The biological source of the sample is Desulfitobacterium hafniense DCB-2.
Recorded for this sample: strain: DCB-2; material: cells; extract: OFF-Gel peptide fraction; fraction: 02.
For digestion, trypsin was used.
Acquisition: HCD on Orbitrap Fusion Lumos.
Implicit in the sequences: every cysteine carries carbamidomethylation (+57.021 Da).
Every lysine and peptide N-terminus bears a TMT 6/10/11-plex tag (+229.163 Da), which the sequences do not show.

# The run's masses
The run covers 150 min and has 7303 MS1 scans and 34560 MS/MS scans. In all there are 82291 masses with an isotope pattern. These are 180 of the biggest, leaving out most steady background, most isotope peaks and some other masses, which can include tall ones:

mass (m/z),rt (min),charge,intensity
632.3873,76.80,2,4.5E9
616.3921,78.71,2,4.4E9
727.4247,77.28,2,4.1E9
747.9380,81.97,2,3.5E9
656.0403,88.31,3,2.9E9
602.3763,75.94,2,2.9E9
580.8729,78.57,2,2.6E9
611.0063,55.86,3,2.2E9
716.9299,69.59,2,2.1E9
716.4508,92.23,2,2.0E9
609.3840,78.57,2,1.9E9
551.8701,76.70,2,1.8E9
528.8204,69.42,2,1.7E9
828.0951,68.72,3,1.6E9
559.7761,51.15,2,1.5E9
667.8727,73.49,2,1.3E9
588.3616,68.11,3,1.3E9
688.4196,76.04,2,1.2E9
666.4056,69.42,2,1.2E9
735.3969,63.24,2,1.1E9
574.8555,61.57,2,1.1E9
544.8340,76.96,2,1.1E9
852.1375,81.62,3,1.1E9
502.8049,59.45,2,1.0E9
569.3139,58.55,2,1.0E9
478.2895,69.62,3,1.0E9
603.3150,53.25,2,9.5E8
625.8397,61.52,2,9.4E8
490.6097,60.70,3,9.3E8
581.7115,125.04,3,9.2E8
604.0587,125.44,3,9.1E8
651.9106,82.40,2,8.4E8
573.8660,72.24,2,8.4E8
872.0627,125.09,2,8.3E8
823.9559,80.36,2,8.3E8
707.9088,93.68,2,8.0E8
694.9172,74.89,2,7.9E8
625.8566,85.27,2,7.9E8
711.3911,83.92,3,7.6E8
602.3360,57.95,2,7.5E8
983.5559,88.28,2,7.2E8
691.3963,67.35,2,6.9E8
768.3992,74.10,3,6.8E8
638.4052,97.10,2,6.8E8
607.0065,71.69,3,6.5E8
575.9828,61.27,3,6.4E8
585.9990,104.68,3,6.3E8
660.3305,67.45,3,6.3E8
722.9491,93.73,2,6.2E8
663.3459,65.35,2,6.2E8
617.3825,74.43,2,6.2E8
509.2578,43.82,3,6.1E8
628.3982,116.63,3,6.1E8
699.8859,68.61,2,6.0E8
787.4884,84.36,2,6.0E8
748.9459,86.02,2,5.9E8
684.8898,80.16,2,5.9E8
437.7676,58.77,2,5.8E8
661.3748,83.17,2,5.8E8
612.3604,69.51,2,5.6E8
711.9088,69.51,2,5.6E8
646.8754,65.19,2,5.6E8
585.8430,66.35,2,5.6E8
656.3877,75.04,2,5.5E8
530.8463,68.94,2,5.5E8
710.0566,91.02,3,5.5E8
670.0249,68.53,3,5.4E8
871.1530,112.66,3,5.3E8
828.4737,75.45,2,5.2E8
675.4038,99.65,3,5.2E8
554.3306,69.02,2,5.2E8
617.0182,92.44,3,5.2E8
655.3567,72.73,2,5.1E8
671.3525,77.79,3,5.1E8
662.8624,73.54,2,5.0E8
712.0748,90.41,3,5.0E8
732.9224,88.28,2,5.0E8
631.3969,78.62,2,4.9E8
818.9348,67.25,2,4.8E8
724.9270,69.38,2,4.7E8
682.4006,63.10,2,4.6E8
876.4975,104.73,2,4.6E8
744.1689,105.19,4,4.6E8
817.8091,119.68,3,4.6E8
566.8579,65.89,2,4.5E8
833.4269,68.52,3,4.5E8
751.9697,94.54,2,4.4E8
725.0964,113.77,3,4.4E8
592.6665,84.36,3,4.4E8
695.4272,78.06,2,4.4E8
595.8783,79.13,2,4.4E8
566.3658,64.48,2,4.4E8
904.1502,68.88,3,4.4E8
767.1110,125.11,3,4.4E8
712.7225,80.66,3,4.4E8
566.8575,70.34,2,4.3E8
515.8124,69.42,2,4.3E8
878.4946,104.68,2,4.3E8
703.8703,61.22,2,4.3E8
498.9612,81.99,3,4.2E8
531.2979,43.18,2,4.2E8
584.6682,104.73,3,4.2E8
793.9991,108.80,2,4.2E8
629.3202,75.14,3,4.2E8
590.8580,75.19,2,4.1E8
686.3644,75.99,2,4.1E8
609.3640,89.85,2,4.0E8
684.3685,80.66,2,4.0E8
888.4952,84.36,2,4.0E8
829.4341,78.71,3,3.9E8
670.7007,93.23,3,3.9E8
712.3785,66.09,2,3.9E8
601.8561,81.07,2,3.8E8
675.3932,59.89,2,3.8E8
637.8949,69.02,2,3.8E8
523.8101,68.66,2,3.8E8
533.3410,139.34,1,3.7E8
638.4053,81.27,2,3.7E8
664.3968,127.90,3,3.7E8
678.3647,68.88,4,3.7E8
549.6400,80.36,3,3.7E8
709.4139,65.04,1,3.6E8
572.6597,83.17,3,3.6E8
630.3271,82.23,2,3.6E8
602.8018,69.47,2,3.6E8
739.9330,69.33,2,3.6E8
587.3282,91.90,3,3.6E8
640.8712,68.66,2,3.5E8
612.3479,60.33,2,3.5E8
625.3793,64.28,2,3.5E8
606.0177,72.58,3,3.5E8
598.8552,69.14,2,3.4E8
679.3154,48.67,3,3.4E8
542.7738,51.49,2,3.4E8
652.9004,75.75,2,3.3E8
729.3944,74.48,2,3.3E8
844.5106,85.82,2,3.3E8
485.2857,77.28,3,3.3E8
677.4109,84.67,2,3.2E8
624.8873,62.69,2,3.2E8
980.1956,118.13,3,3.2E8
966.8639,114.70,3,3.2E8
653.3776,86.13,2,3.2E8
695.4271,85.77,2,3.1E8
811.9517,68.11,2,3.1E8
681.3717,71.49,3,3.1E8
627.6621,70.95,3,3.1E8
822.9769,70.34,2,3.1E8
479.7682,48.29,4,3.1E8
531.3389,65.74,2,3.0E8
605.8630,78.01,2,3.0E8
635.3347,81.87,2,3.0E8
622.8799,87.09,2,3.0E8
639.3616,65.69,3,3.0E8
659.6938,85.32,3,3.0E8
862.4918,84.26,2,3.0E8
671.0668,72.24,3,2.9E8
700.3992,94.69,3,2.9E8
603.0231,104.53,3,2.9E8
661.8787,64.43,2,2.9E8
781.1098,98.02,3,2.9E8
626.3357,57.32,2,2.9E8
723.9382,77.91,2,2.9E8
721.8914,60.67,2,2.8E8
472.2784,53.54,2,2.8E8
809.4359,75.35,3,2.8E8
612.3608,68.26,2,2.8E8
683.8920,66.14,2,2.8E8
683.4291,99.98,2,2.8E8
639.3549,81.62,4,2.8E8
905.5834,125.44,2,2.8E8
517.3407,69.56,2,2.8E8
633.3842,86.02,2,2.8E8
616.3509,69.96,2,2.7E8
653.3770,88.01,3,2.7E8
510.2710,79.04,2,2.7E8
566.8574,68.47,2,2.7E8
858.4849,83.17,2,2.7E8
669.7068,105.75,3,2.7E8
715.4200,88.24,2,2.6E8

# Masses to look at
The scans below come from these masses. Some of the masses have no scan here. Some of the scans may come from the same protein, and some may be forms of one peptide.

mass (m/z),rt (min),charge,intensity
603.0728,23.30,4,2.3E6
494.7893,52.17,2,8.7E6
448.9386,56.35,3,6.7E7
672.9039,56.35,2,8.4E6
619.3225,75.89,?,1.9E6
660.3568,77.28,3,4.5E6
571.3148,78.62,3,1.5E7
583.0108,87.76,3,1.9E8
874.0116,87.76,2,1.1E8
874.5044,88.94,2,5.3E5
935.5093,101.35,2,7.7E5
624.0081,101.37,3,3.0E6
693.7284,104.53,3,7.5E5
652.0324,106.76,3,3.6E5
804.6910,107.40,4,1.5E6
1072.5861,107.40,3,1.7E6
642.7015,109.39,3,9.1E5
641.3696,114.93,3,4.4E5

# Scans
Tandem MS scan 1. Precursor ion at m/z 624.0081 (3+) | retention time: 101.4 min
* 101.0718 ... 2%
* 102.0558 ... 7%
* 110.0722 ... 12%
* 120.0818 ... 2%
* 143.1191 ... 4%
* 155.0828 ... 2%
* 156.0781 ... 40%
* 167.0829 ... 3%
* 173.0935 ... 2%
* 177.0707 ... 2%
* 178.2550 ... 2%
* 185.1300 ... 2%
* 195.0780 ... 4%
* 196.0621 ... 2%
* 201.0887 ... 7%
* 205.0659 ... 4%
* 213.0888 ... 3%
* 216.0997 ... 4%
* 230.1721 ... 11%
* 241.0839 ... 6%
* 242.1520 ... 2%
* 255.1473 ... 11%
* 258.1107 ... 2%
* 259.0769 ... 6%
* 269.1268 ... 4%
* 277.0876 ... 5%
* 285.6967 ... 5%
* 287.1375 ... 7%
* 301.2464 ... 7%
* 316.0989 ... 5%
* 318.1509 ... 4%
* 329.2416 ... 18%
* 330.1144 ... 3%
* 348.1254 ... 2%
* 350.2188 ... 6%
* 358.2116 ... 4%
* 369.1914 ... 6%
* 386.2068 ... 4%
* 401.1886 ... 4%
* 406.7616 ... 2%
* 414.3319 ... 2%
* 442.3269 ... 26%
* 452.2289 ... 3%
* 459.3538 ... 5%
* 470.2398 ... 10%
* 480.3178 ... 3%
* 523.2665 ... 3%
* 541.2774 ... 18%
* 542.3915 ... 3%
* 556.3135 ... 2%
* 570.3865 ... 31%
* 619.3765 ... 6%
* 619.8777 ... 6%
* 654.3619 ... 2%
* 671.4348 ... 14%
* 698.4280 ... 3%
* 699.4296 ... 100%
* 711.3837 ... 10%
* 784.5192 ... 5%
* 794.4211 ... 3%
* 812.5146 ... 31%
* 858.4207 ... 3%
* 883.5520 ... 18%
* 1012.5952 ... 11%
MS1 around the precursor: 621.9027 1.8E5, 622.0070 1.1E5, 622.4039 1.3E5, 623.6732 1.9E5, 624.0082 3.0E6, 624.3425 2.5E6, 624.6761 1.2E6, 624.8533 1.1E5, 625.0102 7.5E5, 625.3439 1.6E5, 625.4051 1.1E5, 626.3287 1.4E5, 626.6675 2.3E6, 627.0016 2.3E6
Putative peptide: VIQELAEM(ox)GIATNVH
Estimated probability: 99%
Protein: DegT/DnrJ/EryC1/StrS aminotransferase (Dhaf_1037, B8FZM3)
Fragment ions:
| m/z | ion |
|---|---|
| 101.07 | immonium Q |
| 102.06 | immonium E |
| 110.07 | immonium H |
| 155.08 | int(AT-18) |
| 156.08 | y1 |
| 173.09 | int(AT) |
| 177.07 | int(M(ox)G-28) |
| 185.13 | int(LA) |
| 201.09 | int(AE) |
| 205.07 | int(M(ox)G) |
| 216.10 | int(TN) |
| 230.17 | whole tag |
| 242.15 | int(IQ) |
| 255.15 | y2 |
| 258.11 | int(QE) |
| 259.08 | int(EM(ox)-18) |
| 269.13 | int(ATN-18) |
| 277.09 | int(EM(ox)) |
| 287.14 | int(ATN) |
| 301.25 | a1 |
| 318.15 | int(M(ox)GI) |
| 329.24 | b1 |
| 330.11 | int(AEM(ox)-18) |
| 348.13 | int(AEM(ox)) |
| 369.19 | y3 |
| 386.21 | int(ATNV) |
| 414.33 | a2 |
| 442.33 | b2 |
| 452.23 | y4-18 |
| 470.24 | y4 |
| 523.27 | y5-18 |
| 541.28 | y5 |
| 542.39 | a3 |
| 570.39 | b3 |
| 654.36 | y6 |
| 671.43 | a4 |
| 699.43 | b4 |
| 711.38 | y7 |
| 784.52 | a5 |
| 794.42 | y8-64 |
| 812.51 | b5 |
| 858.42 | y8 |
| 883.55 | b6 |
| 1012.60 | b7 |

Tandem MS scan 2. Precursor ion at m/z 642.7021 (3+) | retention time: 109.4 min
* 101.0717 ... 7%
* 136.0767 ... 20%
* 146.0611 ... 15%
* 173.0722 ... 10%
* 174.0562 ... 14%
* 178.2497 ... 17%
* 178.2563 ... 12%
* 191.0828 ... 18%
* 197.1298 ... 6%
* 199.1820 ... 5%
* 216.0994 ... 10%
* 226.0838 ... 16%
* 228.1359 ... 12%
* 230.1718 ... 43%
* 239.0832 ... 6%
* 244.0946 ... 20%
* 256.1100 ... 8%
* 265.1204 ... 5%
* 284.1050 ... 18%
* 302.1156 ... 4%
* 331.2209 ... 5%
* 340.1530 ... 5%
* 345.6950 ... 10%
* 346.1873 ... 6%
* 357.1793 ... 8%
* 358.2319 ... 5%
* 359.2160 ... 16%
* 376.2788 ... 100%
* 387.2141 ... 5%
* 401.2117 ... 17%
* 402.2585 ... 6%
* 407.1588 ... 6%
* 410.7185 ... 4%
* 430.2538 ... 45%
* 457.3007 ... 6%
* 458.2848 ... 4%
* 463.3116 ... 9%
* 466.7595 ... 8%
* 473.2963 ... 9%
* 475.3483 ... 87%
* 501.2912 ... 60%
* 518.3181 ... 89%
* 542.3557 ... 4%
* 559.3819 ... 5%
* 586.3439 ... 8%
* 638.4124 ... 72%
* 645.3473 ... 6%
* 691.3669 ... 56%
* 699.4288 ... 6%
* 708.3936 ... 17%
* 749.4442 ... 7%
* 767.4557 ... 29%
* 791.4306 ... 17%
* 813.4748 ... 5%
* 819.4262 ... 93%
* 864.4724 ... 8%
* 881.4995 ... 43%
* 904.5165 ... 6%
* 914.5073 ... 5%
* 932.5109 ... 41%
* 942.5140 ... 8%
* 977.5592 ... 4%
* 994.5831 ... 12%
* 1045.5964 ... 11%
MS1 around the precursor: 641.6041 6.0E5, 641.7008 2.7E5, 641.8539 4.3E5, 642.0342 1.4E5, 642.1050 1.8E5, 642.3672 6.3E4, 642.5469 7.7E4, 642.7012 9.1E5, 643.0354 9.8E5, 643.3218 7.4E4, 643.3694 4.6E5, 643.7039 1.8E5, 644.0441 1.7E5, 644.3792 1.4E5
Putative peptide: EAAW(kyn)QLLNEYVK
Estimated probability: 90%
Protein: Metal dependent phosphohydrolase (Dhaf_4580, B8FWT3)
Fragment ions:
| m/z | ion |
|---|---|
| 101.07 | immonium Q |
| 136.08 | immonium Y |
| 216.10 | int(NE-28) |
| 226.08 | int(NE-18) |
| 228.14 | int(LN) |
| 230.17 | whole tag |
| 244.09 | int(NE) |
| 331.22 | a1 |
| 357.18 | int(LNE) |
| 359.22 | b1 |
| 376.28 | y1 |
| 402.26 | a2 |
| 407.16 | int(NEY) |
| 430.25 | b2 |
| 473.30 | a3 |
| 475.35 | y2 |
| 501.29 | b3 |
| 638.41 | y3 |
| 691.37 | b4 |
| 749.44 | y4-18 |
| 767.46 | y4 |
| 791.43 | a5 |
| 819.43 | b5 |
| 864.47 | y5-17 |
| 881.50 | y5 |
| 904.52 | a6 |
| 914.51 | b6-18 |
| 932.51 | b6 |
| 977.56 | y6-17 |
| 994.58 | y6 |
| 1045.60 | b7 |

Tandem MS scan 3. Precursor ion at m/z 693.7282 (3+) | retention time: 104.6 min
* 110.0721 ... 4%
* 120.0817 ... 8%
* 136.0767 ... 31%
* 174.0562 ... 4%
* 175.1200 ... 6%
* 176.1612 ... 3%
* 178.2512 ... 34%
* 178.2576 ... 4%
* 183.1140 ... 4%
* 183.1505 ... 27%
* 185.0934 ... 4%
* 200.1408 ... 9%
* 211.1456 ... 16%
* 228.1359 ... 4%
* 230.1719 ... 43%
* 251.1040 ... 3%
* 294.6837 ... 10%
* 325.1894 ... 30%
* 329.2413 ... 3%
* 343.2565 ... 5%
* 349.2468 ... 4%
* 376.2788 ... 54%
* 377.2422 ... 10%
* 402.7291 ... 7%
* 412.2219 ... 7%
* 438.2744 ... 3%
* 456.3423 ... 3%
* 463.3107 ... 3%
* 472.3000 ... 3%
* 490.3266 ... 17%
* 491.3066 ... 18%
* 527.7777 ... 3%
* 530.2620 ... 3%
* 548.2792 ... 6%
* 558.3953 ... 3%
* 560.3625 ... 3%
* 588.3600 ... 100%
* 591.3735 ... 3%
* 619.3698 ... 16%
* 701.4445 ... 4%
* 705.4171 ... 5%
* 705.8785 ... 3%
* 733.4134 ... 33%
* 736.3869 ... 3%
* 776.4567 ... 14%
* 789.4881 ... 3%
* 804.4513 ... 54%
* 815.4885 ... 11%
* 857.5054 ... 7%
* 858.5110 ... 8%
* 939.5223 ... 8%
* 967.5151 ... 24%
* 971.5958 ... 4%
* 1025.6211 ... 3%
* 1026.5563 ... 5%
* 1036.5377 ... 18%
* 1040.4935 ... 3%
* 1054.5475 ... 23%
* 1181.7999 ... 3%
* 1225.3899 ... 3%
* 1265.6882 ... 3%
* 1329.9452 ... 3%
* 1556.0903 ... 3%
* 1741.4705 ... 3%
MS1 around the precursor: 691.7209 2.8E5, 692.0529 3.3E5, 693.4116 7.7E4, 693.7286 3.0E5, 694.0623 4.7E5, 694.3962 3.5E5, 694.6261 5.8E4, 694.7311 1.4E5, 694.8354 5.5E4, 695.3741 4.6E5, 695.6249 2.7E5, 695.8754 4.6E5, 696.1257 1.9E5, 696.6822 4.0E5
Putative peptide: FIENAYSPINIPDK
Estimated probability: 99%
Protein: Diguanylate cyclase (Dhaf_0567, B8FUY7)
Fragment ions:
| m/z | ion |
|---|---|
| 120.08 | immonium F |
| 136.08 | immonium Y |
| 183.15 | int(PI-28) |
| 185.09 | int(SP) |
| 200.14 | int(IN-28) |
| 211.15 | int(PI) |
| 228.14 | int(IN) |
| 230.17 | whole tag |
| 251.10 | int(YS) |
| 294.68 | y3^2 |
| 325.19 | int(PIN) |
| 349.25 | a1 |
| 376.28 | y1 |
| 377.24 | b1 |
| 412.22 | int(SPIN) |
| 438.27 | int(PINI) |
| 490.33 | b2 |
| 491.31 | y2 |
| 588.36 | y3 |
| 591.37 | a3 |
| 619.37 | b3 |
| 701.44 | y4 |
| 705.42 | a4 |
| 733.41 | b4 |
| 776.46 | a5 |
| 804.45 | b5 |
| 815.49 | y5 |
| 939.52 | a6 |
| 967.52 | b6 |
| 1025.62 | y7 |
| 1026.56 | a7 |
| 1036.54 | b7-18 |
| 1054.55 | b7 |

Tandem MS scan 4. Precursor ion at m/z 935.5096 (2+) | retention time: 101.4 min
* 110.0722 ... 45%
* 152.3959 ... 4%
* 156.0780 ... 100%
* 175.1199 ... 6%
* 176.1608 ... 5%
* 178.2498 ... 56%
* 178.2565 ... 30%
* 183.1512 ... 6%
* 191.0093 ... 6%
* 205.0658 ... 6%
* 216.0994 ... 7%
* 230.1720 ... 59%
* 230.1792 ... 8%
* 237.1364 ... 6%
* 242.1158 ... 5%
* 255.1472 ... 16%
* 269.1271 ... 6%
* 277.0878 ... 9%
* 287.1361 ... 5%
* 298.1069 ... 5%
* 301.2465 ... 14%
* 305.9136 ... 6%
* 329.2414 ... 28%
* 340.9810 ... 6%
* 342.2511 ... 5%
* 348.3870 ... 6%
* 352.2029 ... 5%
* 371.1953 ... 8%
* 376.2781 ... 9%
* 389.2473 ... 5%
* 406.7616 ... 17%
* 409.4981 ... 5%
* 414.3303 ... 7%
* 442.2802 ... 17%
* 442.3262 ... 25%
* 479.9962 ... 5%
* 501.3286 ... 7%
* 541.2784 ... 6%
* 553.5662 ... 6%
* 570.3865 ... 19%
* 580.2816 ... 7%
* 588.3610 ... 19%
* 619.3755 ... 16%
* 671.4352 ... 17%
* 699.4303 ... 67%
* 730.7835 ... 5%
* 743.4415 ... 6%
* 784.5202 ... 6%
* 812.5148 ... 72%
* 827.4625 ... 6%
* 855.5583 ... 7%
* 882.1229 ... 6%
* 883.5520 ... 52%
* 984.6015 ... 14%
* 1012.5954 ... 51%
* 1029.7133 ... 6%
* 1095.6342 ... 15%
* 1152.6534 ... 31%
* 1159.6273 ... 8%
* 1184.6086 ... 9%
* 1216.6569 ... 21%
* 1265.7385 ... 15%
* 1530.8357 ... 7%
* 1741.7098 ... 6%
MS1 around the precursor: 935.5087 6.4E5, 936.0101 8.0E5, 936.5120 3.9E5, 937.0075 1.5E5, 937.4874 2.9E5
Same neutral mass as scan 1, at another charge and at about the same time. Recurring here: that scan's b3, b4, b5, b6, b7, y1, y2 and y5.
Putative peptide: VIQELAEM(ox)GIATNVH
Estimated probability: 99%
Protein: DegT/DnrJ/EryC1/StrS aminotransferase (Dhaf_1037, B8FZM3)
Fragment ions:
| m/z | ion |
|---|---|
| 110.07 | immonium H |
| 156.08 | y1 |
| 205.07 | int(M(ox)G) |
| 216.10 | int(TN) |
| 230.17 | whole tag |
| 237.14 | y2-18 |
| 255.15 | y2 |
| 269.13 | int(ATN-18) |
| 277.09 | int(EM(ox)) |
| 287.14 | int(ATN) |
| 301.25 | a1 |
| 329.24 | b1 |
| 371.20 | int(IQE) |
| 414.33 | a2 |
| 442.33 | b2 |
| 541.28 | y5 |
| 570.39 | b3 |
| 671.44 | a4 |
| 699.43 | b4 |
| 784.52 | a5 |
| 812.51 | b5 |
| 855.56 | a6 |
| 883.55 | b6 |
| 984.60 | a7 |
| 1012.60 | b7 |
| 1095.63 | b8-64 |
| 1152.65 | b9-64 |
| 1159.63 | b8 |
| 1216.66 | b9 |
| 1265.74 | b10-64 |

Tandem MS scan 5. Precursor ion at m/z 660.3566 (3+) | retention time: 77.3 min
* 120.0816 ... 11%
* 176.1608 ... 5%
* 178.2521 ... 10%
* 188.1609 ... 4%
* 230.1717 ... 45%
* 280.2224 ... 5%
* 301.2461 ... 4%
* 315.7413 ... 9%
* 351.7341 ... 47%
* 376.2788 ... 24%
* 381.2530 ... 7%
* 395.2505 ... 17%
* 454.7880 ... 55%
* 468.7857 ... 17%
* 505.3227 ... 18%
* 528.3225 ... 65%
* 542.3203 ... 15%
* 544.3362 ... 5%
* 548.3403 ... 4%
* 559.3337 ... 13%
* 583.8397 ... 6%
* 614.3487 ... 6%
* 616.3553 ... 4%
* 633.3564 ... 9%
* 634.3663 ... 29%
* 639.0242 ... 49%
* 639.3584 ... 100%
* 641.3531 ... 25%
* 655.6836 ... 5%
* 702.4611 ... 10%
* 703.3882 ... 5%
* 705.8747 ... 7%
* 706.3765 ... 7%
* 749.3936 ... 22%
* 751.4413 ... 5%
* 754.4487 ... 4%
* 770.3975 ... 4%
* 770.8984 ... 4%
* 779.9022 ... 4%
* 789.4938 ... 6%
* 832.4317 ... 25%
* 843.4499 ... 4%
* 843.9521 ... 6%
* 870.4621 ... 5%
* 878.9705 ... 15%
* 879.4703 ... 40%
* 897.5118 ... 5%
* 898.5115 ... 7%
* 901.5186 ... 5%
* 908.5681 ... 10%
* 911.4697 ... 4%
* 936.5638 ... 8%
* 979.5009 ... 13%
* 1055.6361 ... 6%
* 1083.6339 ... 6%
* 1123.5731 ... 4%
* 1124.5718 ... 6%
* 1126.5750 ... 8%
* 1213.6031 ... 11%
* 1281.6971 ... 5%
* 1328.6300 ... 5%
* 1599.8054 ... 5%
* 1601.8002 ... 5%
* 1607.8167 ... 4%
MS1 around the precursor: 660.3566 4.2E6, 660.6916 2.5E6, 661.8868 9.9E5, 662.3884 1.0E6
Putative peptide: KDSFFM(ox)DEEK
Estimated probability: 99%
Protein: DegT/DnrJ/EryC1/StrS aminotransferase (Dhaf_1037, B8FZM3)
Fragment ions:
| m/z | ion |
|---|---|
| 120.08 | immonium F |
| 230.17 | whole tag |
| 351.73 | b2^2 |
| 376.28 | y1 |
| 395.25 | b3^2 |
| 468.79 | b4^2 |
| 505.32 | y2 |
| 542.32 | b5^2 |
| 616.36 | y3-18 |
| 634.37 | y3 |
| 639.02 | parent-64^3 |
| 639.36 | parent-64^3 M+1 |
| 702.46 | b2 |
| 749.39 | y4 |
| 789.49 | b3 |
| 832.43 | y5-64 |
| 908.57 | a4 |
| 936.56 | b4 |
| 979.50 | y6-64 |
| 1055.64 | a5 |
| 1083.63 | b5 |
| 1126.58 | y7-64 |
| 1213.60 | y8-64 |
| 1281.70 | b7-64 |
| 1328.63 | y9-64 |

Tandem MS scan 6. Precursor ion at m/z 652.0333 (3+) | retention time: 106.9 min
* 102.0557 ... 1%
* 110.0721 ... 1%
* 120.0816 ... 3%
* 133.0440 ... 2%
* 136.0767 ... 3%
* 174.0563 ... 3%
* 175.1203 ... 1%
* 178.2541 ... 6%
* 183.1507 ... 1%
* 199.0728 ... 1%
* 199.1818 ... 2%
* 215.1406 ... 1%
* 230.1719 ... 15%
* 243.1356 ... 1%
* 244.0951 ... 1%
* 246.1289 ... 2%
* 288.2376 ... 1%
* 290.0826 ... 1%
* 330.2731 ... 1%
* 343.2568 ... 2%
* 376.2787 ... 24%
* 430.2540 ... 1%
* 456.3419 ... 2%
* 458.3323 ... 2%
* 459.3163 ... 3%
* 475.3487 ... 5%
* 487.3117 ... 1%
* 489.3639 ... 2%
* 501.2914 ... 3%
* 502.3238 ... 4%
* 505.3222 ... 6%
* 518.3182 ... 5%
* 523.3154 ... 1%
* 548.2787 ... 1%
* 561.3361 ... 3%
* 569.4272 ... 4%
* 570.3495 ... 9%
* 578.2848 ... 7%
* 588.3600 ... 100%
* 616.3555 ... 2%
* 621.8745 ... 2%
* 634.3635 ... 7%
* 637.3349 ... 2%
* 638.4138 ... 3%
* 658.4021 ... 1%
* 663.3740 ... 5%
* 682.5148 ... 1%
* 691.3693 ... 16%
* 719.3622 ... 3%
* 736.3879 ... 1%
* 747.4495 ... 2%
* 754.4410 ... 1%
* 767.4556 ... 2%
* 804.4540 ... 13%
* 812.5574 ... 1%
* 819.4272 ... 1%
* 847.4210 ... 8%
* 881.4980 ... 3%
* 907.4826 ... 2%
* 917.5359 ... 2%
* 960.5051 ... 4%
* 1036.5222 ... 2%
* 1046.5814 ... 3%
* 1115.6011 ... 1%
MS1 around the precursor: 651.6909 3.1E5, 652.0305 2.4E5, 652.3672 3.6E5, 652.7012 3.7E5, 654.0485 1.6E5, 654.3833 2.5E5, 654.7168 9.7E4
Relative to scan 2, this peptide measures about 27.99 Da heavier. Recurring here: that scan's b2, b3, y1, y2, y3, y4 and y5. Moved by the same mass: scan 2's b4 to 719.36, b5 to 847.42, b6 to 960.51.
Putative peptide: EAAW(diox)QLLNEYVK
Estimated probability: 90%
Protein: Metal dependent phosphohydrolase (Dhaf_4580, B8FWT3)
Fragment ions:
| m/z | ion |
|---|---|
| 102.06 | immonium E |
| 136.08 | immonium Y |
| 230.17 | whole tag |
| 376.28 | y1 |
| 430.25 | b2 |
| 475.35 | y2 |
| 501.29 | b3 |
| 638.41 | y3 |
| 691.37 | a4 |
| 719.36 | b4 |
| 767.46 | y4 |
| 819.43 | a5 |
| 847.42 | b5 |
| 881.50 | y5 |
| 960.51 | b6 |

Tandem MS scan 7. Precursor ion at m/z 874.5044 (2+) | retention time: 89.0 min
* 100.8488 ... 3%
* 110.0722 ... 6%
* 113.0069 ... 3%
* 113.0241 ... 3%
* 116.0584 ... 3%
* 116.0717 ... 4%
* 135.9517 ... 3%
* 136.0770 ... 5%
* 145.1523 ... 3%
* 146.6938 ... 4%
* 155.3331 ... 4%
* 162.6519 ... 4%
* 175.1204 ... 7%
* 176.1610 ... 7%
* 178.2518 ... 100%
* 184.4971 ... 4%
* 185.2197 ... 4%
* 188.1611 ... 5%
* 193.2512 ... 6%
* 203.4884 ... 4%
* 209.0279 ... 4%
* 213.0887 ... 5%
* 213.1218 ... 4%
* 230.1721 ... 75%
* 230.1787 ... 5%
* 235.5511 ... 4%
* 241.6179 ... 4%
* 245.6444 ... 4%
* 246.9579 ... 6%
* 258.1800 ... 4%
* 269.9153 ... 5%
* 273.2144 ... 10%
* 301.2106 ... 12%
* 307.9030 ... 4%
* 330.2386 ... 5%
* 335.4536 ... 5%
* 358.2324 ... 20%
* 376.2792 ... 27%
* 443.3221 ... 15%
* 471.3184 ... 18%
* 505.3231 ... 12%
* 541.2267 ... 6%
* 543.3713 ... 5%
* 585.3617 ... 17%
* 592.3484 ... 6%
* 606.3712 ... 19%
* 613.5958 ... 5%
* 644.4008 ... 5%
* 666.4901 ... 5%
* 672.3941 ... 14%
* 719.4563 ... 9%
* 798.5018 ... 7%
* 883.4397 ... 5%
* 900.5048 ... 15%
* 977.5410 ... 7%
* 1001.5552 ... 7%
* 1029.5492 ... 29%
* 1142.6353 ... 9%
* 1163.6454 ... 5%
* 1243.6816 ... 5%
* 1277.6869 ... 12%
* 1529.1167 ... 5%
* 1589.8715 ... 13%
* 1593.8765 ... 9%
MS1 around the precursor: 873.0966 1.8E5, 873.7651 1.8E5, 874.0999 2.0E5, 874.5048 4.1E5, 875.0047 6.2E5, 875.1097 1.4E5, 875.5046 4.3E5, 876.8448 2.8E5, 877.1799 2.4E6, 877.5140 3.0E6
Putative peptide: AGINSVEELTQ(deam)K
Estimated probability: 99%
Protein: DNA-directed RNA polymerase subunit alpha (rpoA, B8G1Z4)
Fragment ions:
| m/z | ion |
|---|---|
| 230.17 | whole tag |
| 273.21 | a1 |
| 301.21 | b1 |
| 330.24 | a2 |
| 358.23 | b2 |
| 376.28 | y1 |
| 443.32 | a3 |
| 471.32 | b3 |
| 505.32 | y2 |
| 585.36 | b4 |
| 606.37 | y3 |
| 644.40 | a5 |
| 672.39 | b5 |
| 719.46 | y4 |
| 900.50 | b7 |
| 977.54 | y6 |
| 1001.56 | a8 |
| 1029.55 | b8 |
| 1142.64 | b9 |
| 1163.65 | y8 |
| 1243.68 | b10 |
| 1277.69 | y9 |

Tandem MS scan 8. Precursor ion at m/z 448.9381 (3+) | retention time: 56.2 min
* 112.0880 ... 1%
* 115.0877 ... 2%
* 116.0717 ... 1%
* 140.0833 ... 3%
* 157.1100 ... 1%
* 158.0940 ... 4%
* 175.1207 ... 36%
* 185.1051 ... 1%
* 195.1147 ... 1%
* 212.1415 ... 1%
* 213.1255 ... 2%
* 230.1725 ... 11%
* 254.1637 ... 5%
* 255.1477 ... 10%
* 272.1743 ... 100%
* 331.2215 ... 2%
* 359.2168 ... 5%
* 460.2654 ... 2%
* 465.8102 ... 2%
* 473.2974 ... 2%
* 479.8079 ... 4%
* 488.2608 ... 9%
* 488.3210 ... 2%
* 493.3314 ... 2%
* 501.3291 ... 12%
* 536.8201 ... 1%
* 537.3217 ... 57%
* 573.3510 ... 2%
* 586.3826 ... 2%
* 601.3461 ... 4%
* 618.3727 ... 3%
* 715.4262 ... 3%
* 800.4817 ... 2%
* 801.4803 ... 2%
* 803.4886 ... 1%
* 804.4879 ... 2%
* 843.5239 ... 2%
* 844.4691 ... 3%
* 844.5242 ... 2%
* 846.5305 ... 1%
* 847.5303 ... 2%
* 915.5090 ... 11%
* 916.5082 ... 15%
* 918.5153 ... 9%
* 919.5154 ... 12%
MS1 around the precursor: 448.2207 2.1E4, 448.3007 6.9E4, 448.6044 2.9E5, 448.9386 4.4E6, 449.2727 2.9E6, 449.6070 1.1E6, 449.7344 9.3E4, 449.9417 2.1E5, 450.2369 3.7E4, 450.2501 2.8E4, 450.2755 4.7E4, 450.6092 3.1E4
Putative peptide: EELKDPR
Estimated probability: 98%
Protein: Ribosome-binding factor A (rbfA, B8FR05)
Fragment ions:
| m/z | ion |
|---|---|
| 112.09 | immonium R-17 |
| 157.11 | y1-18 |
| 158.09 | y1-17 |
| 175.12 | y1 |
| 230.17 | whole tag |
| 254.16 | y2-18 |
| 255.15 | y2-17 |
| 272.17 | y2 |
| 331.22 | a1 |
| 359.22 | b1 |
| 460.27 | a2 |
| 473.30 | int(KD) |
| 479.81 | b4^2 |
| 488.26 | b2 |
| 537.32 | b5^2 |
| 573.35 | a3 |
| 586.38 | int(LKD) |
| 601.35 | b3 |
| 715.43 | int(ELKD) |

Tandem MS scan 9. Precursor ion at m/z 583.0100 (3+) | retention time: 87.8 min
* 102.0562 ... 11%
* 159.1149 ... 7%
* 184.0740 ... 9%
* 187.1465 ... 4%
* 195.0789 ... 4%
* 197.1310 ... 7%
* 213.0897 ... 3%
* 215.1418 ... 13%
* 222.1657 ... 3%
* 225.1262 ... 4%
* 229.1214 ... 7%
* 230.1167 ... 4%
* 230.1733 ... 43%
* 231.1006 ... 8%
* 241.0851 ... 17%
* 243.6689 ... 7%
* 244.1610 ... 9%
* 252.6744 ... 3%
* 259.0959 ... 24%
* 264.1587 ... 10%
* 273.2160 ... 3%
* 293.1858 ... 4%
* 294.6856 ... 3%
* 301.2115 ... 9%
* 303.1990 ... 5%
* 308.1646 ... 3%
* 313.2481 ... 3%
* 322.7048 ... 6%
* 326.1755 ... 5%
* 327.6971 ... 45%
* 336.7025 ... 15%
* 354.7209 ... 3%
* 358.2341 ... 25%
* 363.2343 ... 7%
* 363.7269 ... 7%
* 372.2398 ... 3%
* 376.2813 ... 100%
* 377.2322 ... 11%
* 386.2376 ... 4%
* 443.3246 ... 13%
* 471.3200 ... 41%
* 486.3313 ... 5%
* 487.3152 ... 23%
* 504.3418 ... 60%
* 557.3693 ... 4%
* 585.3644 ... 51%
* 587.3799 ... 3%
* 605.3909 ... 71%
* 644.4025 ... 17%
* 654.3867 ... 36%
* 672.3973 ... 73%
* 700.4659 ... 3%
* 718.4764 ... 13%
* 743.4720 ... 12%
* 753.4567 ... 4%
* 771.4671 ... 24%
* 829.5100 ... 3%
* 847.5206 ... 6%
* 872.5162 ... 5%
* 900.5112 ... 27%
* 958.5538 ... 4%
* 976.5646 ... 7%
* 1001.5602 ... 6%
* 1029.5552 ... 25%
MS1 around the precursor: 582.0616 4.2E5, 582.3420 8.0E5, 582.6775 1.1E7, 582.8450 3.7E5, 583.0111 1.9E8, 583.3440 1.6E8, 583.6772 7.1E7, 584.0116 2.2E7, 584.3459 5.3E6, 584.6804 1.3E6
Against scan 7, this peptide measures about 0.99 Da lighter. Shared peaks include that scan's b1, b2, b3, b4, b5, b7, b8 and y1. Shifted by that mass: scan 7's y2 to 504.34, y3 to 605.39, y4 to 718.48, y6 to 976.56.
Putative peptide: AGINSVEELTQK
Estimated probability: 99%
Protein: DNA-directed RNA polymerase subunit alpha (rpoA, B8G1Z4)
Fragment ions:
| m/z | ion |
|---|---|
| 102.06 | immonium E |
| 187.15 | int(LT-28) |
| 197.13 | int(LT-18) |
| 215.14 | int(LT) |
| 229.12 | int(VE) |
| 230.12 | int(TQ) |
| 230.17 | whole tag |
| 231.10 | int(EE-28) |
| 241.09 | int(EE-18) |
| 244.16 | y2-17^2 |
| 252.67 | y2^2 |
| 259.10 | int(EE) |
| 273.22 | a1 |
| 294.69 | y3-17^2 |
| 301.21 | b1 |
| 303.20 | y3^2 |
| 358.23 | b2 |
| 376.28 | y1 |
| 443.32 | a3 |
| 471.32 | b3 |
| 486.33 | y2-18 |
| 487.32 | y2-17 |
| 504.34 | y2 |
| 557.37 | a4 |
| 585.36 | b4 |
| 587.38 | y3-18 |
| 605.39 | y3 |
| 644.40 | a5 |
| 654.39 | b5-18 |
| 672.40 | b5 |
| 700.47 | y4-18 |
| 718.48 | y4 |
| 743.47 | a6 |
| 753.46 | b6-18 |
| 771.47 | b6 |
| 829.51 | y5-18 |
| 847.52 | y5 |
| 872.52 | a7 |
| 900.51 | b7 |
| 958.55 | y6-18 |
| 976.56 | y6 |
| 1001.56 | a8 |
| 1029.56 | b8 |

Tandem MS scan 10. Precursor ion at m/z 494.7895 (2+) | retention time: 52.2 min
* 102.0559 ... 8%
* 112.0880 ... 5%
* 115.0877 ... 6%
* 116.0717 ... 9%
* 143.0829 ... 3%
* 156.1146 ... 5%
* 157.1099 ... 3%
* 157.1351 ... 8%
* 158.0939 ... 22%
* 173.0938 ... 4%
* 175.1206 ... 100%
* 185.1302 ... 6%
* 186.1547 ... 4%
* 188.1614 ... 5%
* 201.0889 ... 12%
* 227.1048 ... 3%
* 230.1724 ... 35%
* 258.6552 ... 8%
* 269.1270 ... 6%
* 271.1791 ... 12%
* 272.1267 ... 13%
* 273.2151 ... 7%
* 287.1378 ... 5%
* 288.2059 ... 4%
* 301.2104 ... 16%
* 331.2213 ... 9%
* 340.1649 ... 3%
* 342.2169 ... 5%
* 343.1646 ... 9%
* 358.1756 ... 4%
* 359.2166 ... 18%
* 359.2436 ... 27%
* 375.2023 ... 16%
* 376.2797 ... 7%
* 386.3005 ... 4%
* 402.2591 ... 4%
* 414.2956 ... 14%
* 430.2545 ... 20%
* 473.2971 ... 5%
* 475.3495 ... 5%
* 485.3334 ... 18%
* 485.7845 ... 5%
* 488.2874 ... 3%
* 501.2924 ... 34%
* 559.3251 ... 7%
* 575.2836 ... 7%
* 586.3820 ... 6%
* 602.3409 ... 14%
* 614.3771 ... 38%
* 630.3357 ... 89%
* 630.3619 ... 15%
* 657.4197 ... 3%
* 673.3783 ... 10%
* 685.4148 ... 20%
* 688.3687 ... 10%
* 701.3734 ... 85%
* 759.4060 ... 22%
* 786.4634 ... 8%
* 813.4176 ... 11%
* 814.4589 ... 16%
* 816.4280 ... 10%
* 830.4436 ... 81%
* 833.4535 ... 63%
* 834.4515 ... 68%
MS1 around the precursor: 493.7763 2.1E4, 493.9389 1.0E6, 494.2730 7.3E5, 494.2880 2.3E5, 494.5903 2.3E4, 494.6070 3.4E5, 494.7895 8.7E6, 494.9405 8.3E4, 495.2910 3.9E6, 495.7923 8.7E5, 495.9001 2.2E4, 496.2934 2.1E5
Putative peptide: EAAEAIR
Estimated probability: 99%
Protein: Diguanylate cyclase (Dhaf_0567, B8FUY7)
Fragment ions:
| m/z | ion |
|---|---|
| 102.06 | immonium E |
| 112.09 | immonium R-17 |
| 115.09 | int(AA-28) |
| 143.08 | int(AA) |
| 157.11 | y1-18 |
| 157.14 | int(AI-28) |
| 158.09 | y1-17 |
| 173.09 | int(AE-28) |
| 175.12 | y1 |
| 185.13 | int(AI) |
| 201.09 | int(AE) |
| 230.17 | whole tag |
| 271.18 | y2-17 |
| 272.13 | int(AAE) |
| 288.21 | y2 |
| 331.22 | a1 |
| 342.22 | y3-17 |
| 343.16 | int(AAEA) |
| 359.22 | b1 |
| 359.24 | y3 |
| 402.26 | a2 |
| 430.25 | b2 |
| 473.30 | a3 |
| 485.78 | parent-18^2 |
| 488.29 | y4 |
| 501.29 | b3 |
| 559.33 | y5 |
| 602.34 | a4 |
| 630.34 | b4 |
| 630.36 | y6 |
| 673.38 | a5 |
| 701.37 | b5 |
| 786.46 | a6 |
| 814.46 | b6 |

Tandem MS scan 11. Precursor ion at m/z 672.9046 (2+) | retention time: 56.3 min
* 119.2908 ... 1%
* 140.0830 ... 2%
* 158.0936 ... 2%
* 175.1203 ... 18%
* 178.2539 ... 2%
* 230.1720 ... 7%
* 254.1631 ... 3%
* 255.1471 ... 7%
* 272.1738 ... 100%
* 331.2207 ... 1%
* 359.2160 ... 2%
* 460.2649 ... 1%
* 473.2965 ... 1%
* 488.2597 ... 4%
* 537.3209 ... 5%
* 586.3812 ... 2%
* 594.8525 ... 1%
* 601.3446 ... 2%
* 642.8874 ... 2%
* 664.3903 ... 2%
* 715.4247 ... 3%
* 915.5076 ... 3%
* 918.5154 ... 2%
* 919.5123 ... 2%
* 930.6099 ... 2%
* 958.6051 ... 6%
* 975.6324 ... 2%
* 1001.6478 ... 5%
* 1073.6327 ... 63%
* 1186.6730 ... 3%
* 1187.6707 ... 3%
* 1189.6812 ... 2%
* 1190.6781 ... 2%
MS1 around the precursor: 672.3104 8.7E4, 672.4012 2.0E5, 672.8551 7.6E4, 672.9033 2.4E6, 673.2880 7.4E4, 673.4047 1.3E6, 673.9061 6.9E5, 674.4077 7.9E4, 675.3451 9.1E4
Same neutral mass as scan 8, in a different charge state and at about the same time. Recurring here: that scan's b1, b2, b3, b5^2, y1 and y2.
Putative peptide: EELKDPR
Estimated probability: 99%
Protein: Ribosome-binding factor A (rbfA, B8FR05)
Fragment ions:
| m/z | ion |
|---|---|
| 158.09 | y1-17 |
| 175.12 | y1 |
| 230.17 | whole tag |
| 254.16 | y2-18 |
| 255.15 | y2-17 |
| 272.17 | y2 |
| 331.22 | a1 |
| 359.22 | b1 |
| 460.26 | a2 |
| 473.30 | int(KD) |
| 488.26 | b2 |
| 537.32 | b5^2 |
| 586.38 | int(LKD) |
| 601.34 | b3 |
| 664.39 | parent-17^2 |
| 715.42 | int(ELKD) |
| 930.61 | a4 |
| 958.61 | b4 |
| 1073.63 | b5 |

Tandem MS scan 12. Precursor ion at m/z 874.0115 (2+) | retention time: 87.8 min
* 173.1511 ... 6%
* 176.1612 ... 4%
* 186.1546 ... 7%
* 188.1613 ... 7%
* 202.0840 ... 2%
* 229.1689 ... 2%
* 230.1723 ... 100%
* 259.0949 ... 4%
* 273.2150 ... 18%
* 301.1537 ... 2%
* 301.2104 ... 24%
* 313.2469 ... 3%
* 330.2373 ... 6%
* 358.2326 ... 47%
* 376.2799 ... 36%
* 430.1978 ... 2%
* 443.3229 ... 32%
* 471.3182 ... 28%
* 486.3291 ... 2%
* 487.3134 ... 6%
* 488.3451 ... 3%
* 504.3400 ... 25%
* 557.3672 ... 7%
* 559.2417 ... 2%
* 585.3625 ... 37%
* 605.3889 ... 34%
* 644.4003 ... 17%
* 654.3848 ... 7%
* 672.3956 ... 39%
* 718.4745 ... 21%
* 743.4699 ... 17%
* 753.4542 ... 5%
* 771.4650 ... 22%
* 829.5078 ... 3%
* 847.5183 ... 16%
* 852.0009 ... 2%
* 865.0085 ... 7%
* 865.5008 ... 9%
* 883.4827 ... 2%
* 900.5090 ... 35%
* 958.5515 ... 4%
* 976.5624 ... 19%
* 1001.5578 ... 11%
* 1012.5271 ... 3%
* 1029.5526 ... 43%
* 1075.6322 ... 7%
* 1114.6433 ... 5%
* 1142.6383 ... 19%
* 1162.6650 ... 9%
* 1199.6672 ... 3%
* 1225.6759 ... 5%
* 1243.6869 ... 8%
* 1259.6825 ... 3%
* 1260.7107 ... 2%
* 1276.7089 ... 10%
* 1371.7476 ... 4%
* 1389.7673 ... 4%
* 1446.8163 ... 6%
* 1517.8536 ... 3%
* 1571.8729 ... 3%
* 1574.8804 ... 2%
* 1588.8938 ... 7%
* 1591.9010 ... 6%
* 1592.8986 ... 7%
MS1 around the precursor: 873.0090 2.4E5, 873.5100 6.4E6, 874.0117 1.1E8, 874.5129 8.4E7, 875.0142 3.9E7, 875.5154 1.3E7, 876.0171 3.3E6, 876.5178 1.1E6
The same neutral mass as scan 9, in a different charge state and at about the same time. The peaks in common include that scan's b7, b8, y1, y2, y3, y4, y5 and y6.
Putative peptide: AGINSVEELTQK
Estimated probability: 99%
Protein: DNA-directed RNA polymerase subunit alpha (rpoA, B8G1Z4)
Fragment ions:
| m/z | ion |
|---|---|
| 202.08 | int(NS) |
| 230.17 | whole tag |
| 259.09 | int(EE) |
| 273.22 | a1 |
| 301.15 | int(NSV) |
| 301.21 | b1 |
| 330.24 | a2 |
| 358.23 | b2 |
| 376.28 | y1 |
| 430.20 | int(NSVE) |
| 443.32 | a3 |
| 471.32 | b3 |
| 486.33 | y2-18 |
| 487.31 | y2-17 |
| 504.34 | y2 |
| 557.37 | a4 |
| 585.36 | b4 |
| 605.39 | y3 |
| 644.40 | a5 |
| 654.38 | b5-18 |
| 672.40 | b5 |
| 718.47 | y4 |
| 743.47 | a6 |
| 753.45 | b6-18 |
| 771.47 | b6 |
| 829.51 | y5-18 |
| 847.52 | y5 |
| 865.01 | parent-18^2 |
| 865.50 | parent-17^2 |
| 883.48 | b7-17 |
| 900.51 | b7 |
| 958.55 | y6-18 |
| 976.56 | y6 |
| 1001.56 | a8 |
| 1012.53 | b8-17 |
| 1029.55 | b8 |
| 1075.63 | y7 |
| 1114.64 | a9 |
| 1142.64 | b9 |
| 1162.67 | y8 |
| 1225.68 | b10-18 |
| 1243.69 | b10 |
| 1259.68 | y9-17 |
| 1276.71 | y9 |
| 1371.75 | b11 |
| 1446.82 | y11 |

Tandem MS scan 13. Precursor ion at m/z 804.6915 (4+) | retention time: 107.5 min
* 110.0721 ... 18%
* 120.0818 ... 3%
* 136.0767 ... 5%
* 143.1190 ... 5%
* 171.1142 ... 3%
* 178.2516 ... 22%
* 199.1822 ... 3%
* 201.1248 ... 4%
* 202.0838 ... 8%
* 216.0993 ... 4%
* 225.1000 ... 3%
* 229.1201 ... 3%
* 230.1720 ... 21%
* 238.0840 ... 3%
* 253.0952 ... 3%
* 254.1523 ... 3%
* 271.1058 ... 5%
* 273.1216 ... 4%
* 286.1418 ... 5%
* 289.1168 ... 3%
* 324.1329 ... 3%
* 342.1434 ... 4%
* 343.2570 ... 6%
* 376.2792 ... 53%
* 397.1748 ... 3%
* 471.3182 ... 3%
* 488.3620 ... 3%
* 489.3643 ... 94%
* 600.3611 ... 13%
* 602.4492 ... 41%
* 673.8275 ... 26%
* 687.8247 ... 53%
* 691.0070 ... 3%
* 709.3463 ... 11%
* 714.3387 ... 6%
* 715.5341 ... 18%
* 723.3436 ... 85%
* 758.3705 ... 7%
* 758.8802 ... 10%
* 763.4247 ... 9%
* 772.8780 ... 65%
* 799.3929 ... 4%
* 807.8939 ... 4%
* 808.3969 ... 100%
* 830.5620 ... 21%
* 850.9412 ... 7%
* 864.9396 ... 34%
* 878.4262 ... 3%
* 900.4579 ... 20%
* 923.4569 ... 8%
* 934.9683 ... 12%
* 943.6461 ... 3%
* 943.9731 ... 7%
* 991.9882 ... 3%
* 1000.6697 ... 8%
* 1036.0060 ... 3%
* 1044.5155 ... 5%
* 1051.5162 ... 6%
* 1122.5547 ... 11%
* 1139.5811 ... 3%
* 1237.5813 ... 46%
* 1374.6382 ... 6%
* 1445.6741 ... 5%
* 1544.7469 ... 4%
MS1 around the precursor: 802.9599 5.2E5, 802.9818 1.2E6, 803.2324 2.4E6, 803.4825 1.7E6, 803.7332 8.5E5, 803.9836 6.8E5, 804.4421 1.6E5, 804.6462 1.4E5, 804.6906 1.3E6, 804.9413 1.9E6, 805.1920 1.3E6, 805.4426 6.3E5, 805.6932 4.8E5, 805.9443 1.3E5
Putative peptide: LQEYCQADHAVALASNSQGLDLILK
Estimated probability: 99%
Protein: DegT/DnrJ/EryC1/StrS aminotransferase (Dhaf_1037, B8FZM3)
Fragment ions:
| m/z | ion |
|---|---|
| 110.07 | immonium H |
| 136.08 | immonium Y |
| 143.12 | int(AV-28) |
| 171.11 | int(AV) |
| 201.12 | int(LD-28) |
| 202.08 | int(SN) |
| 216.10 | int(SQ) |
| 225.10 | int(DH-28) |
| 229.12 | int(LD) |
| 230.17 | whole tag |
| 253.10 | int(DH) |
| 271.11 | int(SNS-18) |
| 273.12 | int(ASN) |
| 286.14 | int(GLD) |
| 289.12 | int(SNS) |
| 324.13 | int(ADH) |
| 343.26 | b1 |
| 376.28 | y1 |
| 471.32 | b2 |
| 489.36 | y2 |
| 600.36 | b3 |
| 602.45 | y3 |
| 687.82 | b9^2 |
| 714.34 | b10-18^2 |
| 715.53 | y4 |
| 723.34 | b10^2 |
| 763.42 | b4 |
| 772.88 | b11^2 |
| 799.39 | b12-18^2 |
| 808.40 | b12^2 |
| 830.56 | y5 |
| 864.94 | b13^2 |
| 900.46 | b14^2 |
| 923.46 | b5 |
| 934.97 | b15-18^2 |
| 943.65 | y6 |
| 943.97 | b15^2 |
| 991.99 | b16-18^2 |
| 1000.67 | y7 |
| 1036.01 | b17-17^2 |
| 1044.52 | b17^2 |
| 1051.52 | b6 |
| 1122.55 | b7 |
| 1237.58 | b8 |
| 1374.64 | b9 |
| 1445.67 | b10 |
| 1544.75 | b11 |

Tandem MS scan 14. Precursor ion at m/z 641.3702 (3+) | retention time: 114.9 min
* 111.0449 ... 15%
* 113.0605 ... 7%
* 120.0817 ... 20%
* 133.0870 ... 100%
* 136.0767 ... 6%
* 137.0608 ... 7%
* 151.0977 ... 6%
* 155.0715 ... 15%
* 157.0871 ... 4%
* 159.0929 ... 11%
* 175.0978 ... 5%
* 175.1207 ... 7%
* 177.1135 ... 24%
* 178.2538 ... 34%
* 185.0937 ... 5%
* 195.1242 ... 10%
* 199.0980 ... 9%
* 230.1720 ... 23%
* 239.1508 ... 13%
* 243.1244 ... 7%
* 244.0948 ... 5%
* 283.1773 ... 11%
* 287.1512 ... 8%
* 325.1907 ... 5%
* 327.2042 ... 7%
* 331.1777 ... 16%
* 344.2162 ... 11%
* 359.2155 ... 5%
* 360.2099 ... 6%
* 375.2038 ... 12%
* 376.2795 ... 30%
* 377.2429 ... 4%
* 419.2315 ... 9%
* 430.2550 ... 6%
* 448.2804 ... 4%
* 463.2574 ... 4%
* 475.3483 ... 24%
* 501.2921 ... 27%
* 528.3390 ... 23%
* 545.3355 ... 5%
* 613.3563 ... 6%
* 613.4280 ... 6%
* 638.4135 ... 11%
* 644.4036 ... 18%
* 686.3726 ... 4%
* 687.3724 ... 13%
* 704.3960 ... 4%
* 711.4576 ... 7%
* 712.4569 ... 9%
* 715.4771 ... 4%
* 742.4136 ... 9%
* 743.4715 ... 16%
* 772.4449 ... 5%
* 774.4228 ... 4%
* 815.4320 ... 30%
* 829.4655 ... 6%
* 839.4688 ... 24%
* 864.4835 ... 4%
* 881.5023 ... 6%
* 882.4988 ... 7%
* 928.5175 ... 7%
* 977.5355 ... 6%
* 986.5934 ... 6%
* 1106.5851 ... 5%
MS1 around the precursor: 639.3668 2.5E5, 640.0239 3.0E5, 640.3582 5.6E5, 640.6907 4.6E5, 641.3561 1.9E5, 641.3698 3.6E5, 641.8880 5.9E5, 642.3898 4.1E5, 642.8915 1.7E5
Against scan 2, this peptide measures about 4.00 Da lighter. Shared peaks include that scan's b1, b2, b3, y1, y2, y3 and y5. Shifted by that mass: that scan's b4 to 687.37, b5 to 815.43, b6 to 928.52.
Putative peptide: EAAWQLLNEYVK
Estimated probability: 99%
Protein: Metal dependent phosphohydrolase (Dhaf_4580, B8FWT3)
Fragment ions:
| m/z | ion |
|---|---|
| 136.08 | immonium Y |
| 159.09 | immonium W |
| 230.17 | whole tag |
| 359.22 | b1 |
| 376.28 | y1 |
| 430.26 | b2 |
| 475.35 | y2 |
| 501.29 | b3 |
| 545.34 | y7-18^2 |
| 638.41 | y3 |
| 687.37 | b4 |
| 815.43 | b5 |
| 881.50 | y5 |
| 928.52 | b6 |

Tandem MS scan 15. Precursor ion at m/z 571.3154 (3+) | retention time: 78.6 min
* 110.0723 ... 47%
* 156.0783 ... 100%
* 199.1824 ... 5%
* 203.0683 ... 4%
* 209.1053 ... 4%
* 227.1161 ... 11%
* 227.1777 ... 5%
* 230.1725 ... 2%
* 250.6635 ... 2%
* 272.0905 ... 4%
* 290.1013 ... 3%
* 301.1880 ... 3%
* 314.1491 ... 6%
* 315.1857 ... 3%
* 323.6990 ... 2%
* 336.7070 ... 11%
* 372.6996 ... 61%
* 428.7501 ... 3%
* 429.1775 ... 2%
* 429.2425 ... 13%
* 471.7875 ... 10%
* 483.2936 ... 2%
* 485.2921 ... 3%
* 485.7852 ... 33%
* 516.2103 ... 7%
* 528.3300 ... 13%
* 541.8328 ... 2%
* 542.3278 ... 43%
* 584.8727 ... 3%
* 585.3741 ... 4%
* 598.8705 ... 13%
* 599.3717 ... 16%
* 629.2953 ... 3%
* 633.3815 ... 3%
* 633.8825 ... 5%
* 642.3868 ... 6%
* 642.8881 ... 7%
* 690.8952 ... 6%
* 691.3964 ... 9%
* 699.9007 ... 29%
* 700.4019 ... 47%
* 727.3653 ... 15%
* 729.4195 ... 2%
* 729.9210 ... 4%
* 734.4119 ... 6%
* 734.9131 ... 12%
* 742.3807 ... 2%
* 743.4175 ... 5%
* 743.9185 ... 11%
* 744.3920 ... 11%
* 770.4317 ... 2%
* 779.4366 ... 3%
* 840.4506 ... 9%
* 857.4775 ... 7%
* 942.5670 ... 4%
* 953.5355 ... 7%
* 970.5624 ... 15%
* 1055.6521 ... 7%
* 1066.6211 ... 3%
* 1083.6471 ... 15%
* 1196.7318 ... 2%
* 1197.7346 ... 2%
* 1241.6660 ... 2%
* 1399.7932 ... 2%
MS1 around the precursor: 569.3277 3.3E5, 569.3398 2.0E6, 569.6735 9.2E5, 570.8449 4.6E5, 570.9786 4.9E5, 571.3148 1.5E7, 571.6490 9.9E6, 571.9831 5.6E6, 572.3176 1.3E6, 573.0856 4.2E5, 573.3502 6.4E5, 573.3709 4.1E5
Putative peptide: NREDILLISDSAH
Estimated probability: 99%
Protein: DegT/DnrJ/EryC1/StrS aminotransferase (Dhaf_1037, B8FZM3)
Fragment ions:
| m/z | ion |
|---|---|
| 110.07 | immonium H |
| 156.08 | y1 |
| 199.18 | int(IL-28) |
| 203.07 | int(SD) |
| 209.11 | y2-18 |
| 227.12 | y2 |
| 227.18 | int(IL) |
| 230.17 | whole tag |
| 250.66 | b2^2 |
| 272.09 | int(SDS-18) |
| 290.10 | int(SDS) |
| 314.15 | y3 |
| 315.19 | b3^2 |
| 372.70 | b4^2 |
| 429.18 | y4 |
| 429.24 | b5^2 |
| 483.29 | b2-17 |
| 485.79 | b6^2 |
| 516.21 | y5 |
| 542.33 | b7^2 |
| 598.87 | b8^2 |
| 599.37 | b8^2 M+1 |
| 629.30 | y6 |
| 633.38 | b9-18^2 |
| 633.88 | b9-18^2 M+1 |
| 642.39 | b9^2 |
| 642.89 | b9^2 M+1 |
| 690.90 | b10-18^2 |
| 691.40 | b10-18^2 M+1 |
| 699.90 | b10^2 |
| 700.40 | b10^2 M+1 |
| 727.37 | b4-17 |
| 734.41 | b11-18^2 |
| 742.38 | y7 |
| 743.42 | b11^2 |
| 744.39 | b4 |
| 840.45 | b5-17 |
| 857.48 | b5 |
| 942.57 | a6 |
| 953.54 | b6-17 |
| 970.56 | b6 |
| 1055.65 | a7 |
| 1066.62 | b7-17 |
| 1083.65 | b7 |
| 1196.73 | b8 |
| 1197.73 | b8 M+1 |

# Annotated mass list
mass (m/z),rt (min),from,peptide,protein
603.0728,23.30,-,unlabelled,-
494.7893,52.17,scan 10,EAAEAIR,Diguanylate cyclase (B8FUY7)
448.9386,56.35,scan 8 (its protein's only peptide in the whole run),EELKDPR,rbfA (rests on one peptide)
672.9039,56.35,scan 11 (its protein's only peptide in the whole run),EELKDPR,rbfA (rests on one peptide)
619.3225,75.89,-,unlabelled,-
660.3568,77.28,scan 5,KDSFFM(ox)DEEK,DegT/DnrJ/EryC1/StrS aminotransferase (B8FZM3)
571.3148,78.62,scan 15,NREDILLISDSAH,DegT/DnrJ/EryC1/StrS aminotransferase (B8FZM3)
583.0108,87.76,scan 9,AGINSVEELTQK,rpoA
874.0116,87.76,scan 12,AGINSVEELTQK,rpoA
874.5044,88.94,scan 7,AGINSVEELTQ(deam)K,rpoA
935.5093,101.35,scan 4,VIQELAEM(ox)GIATNVH,DegT/DnrJ/EryC1/StrS aminotransferase (B8FZM3)
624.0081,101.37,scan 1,VIQELAEM(ox)GIATNVH,DegT/DnrJ/EryC1/StrS aminotransferase (B8FZM3)
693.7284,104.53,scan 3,FIENAYSPINIPDK,Diguanylate cyclase (B8FUY7)
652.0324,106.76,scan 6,EAAW(diox)QLLNEYVK,Metal dependent phosphohydrolase (B8FWT3)
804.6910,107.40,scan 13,LQEYCQADHAVALASNSQGLDLILK,DegT/DnrJ/EryC1/StrS aminotransferase (B8FZM3)
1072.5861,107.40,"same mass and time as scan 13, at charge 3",LQEYCQADHAVALASNSQGLDLILK,DegT/DnrJ/EryC1/StrS aminotransferase (B8FZM3)
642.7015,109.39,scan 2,EAAW(kyn)QLLNEYVK,Metal dependent phosphohydrolase (B8FWT3)
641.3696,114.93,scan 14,EAAWQLLNEYVK,Metal dependent phosphohydrolase (B8FWT3)

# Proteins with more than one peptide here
- Scans 1, 4, 5, 13 and 15: 4 peptides of DegT/DnrJ/EryC1/StrS aminotransferase (Dhaf_1037, B8FZM3). These scans cover residues 43-67, 105-114, 149-161 and 315-329 of its 389 residues.
- Scans 3 and 10: 2 peptides of Diguanylate cyclase (Dhaf_0567, B8FUY7). These scans cover residues 87-100 and 181-187 of its 280 residues.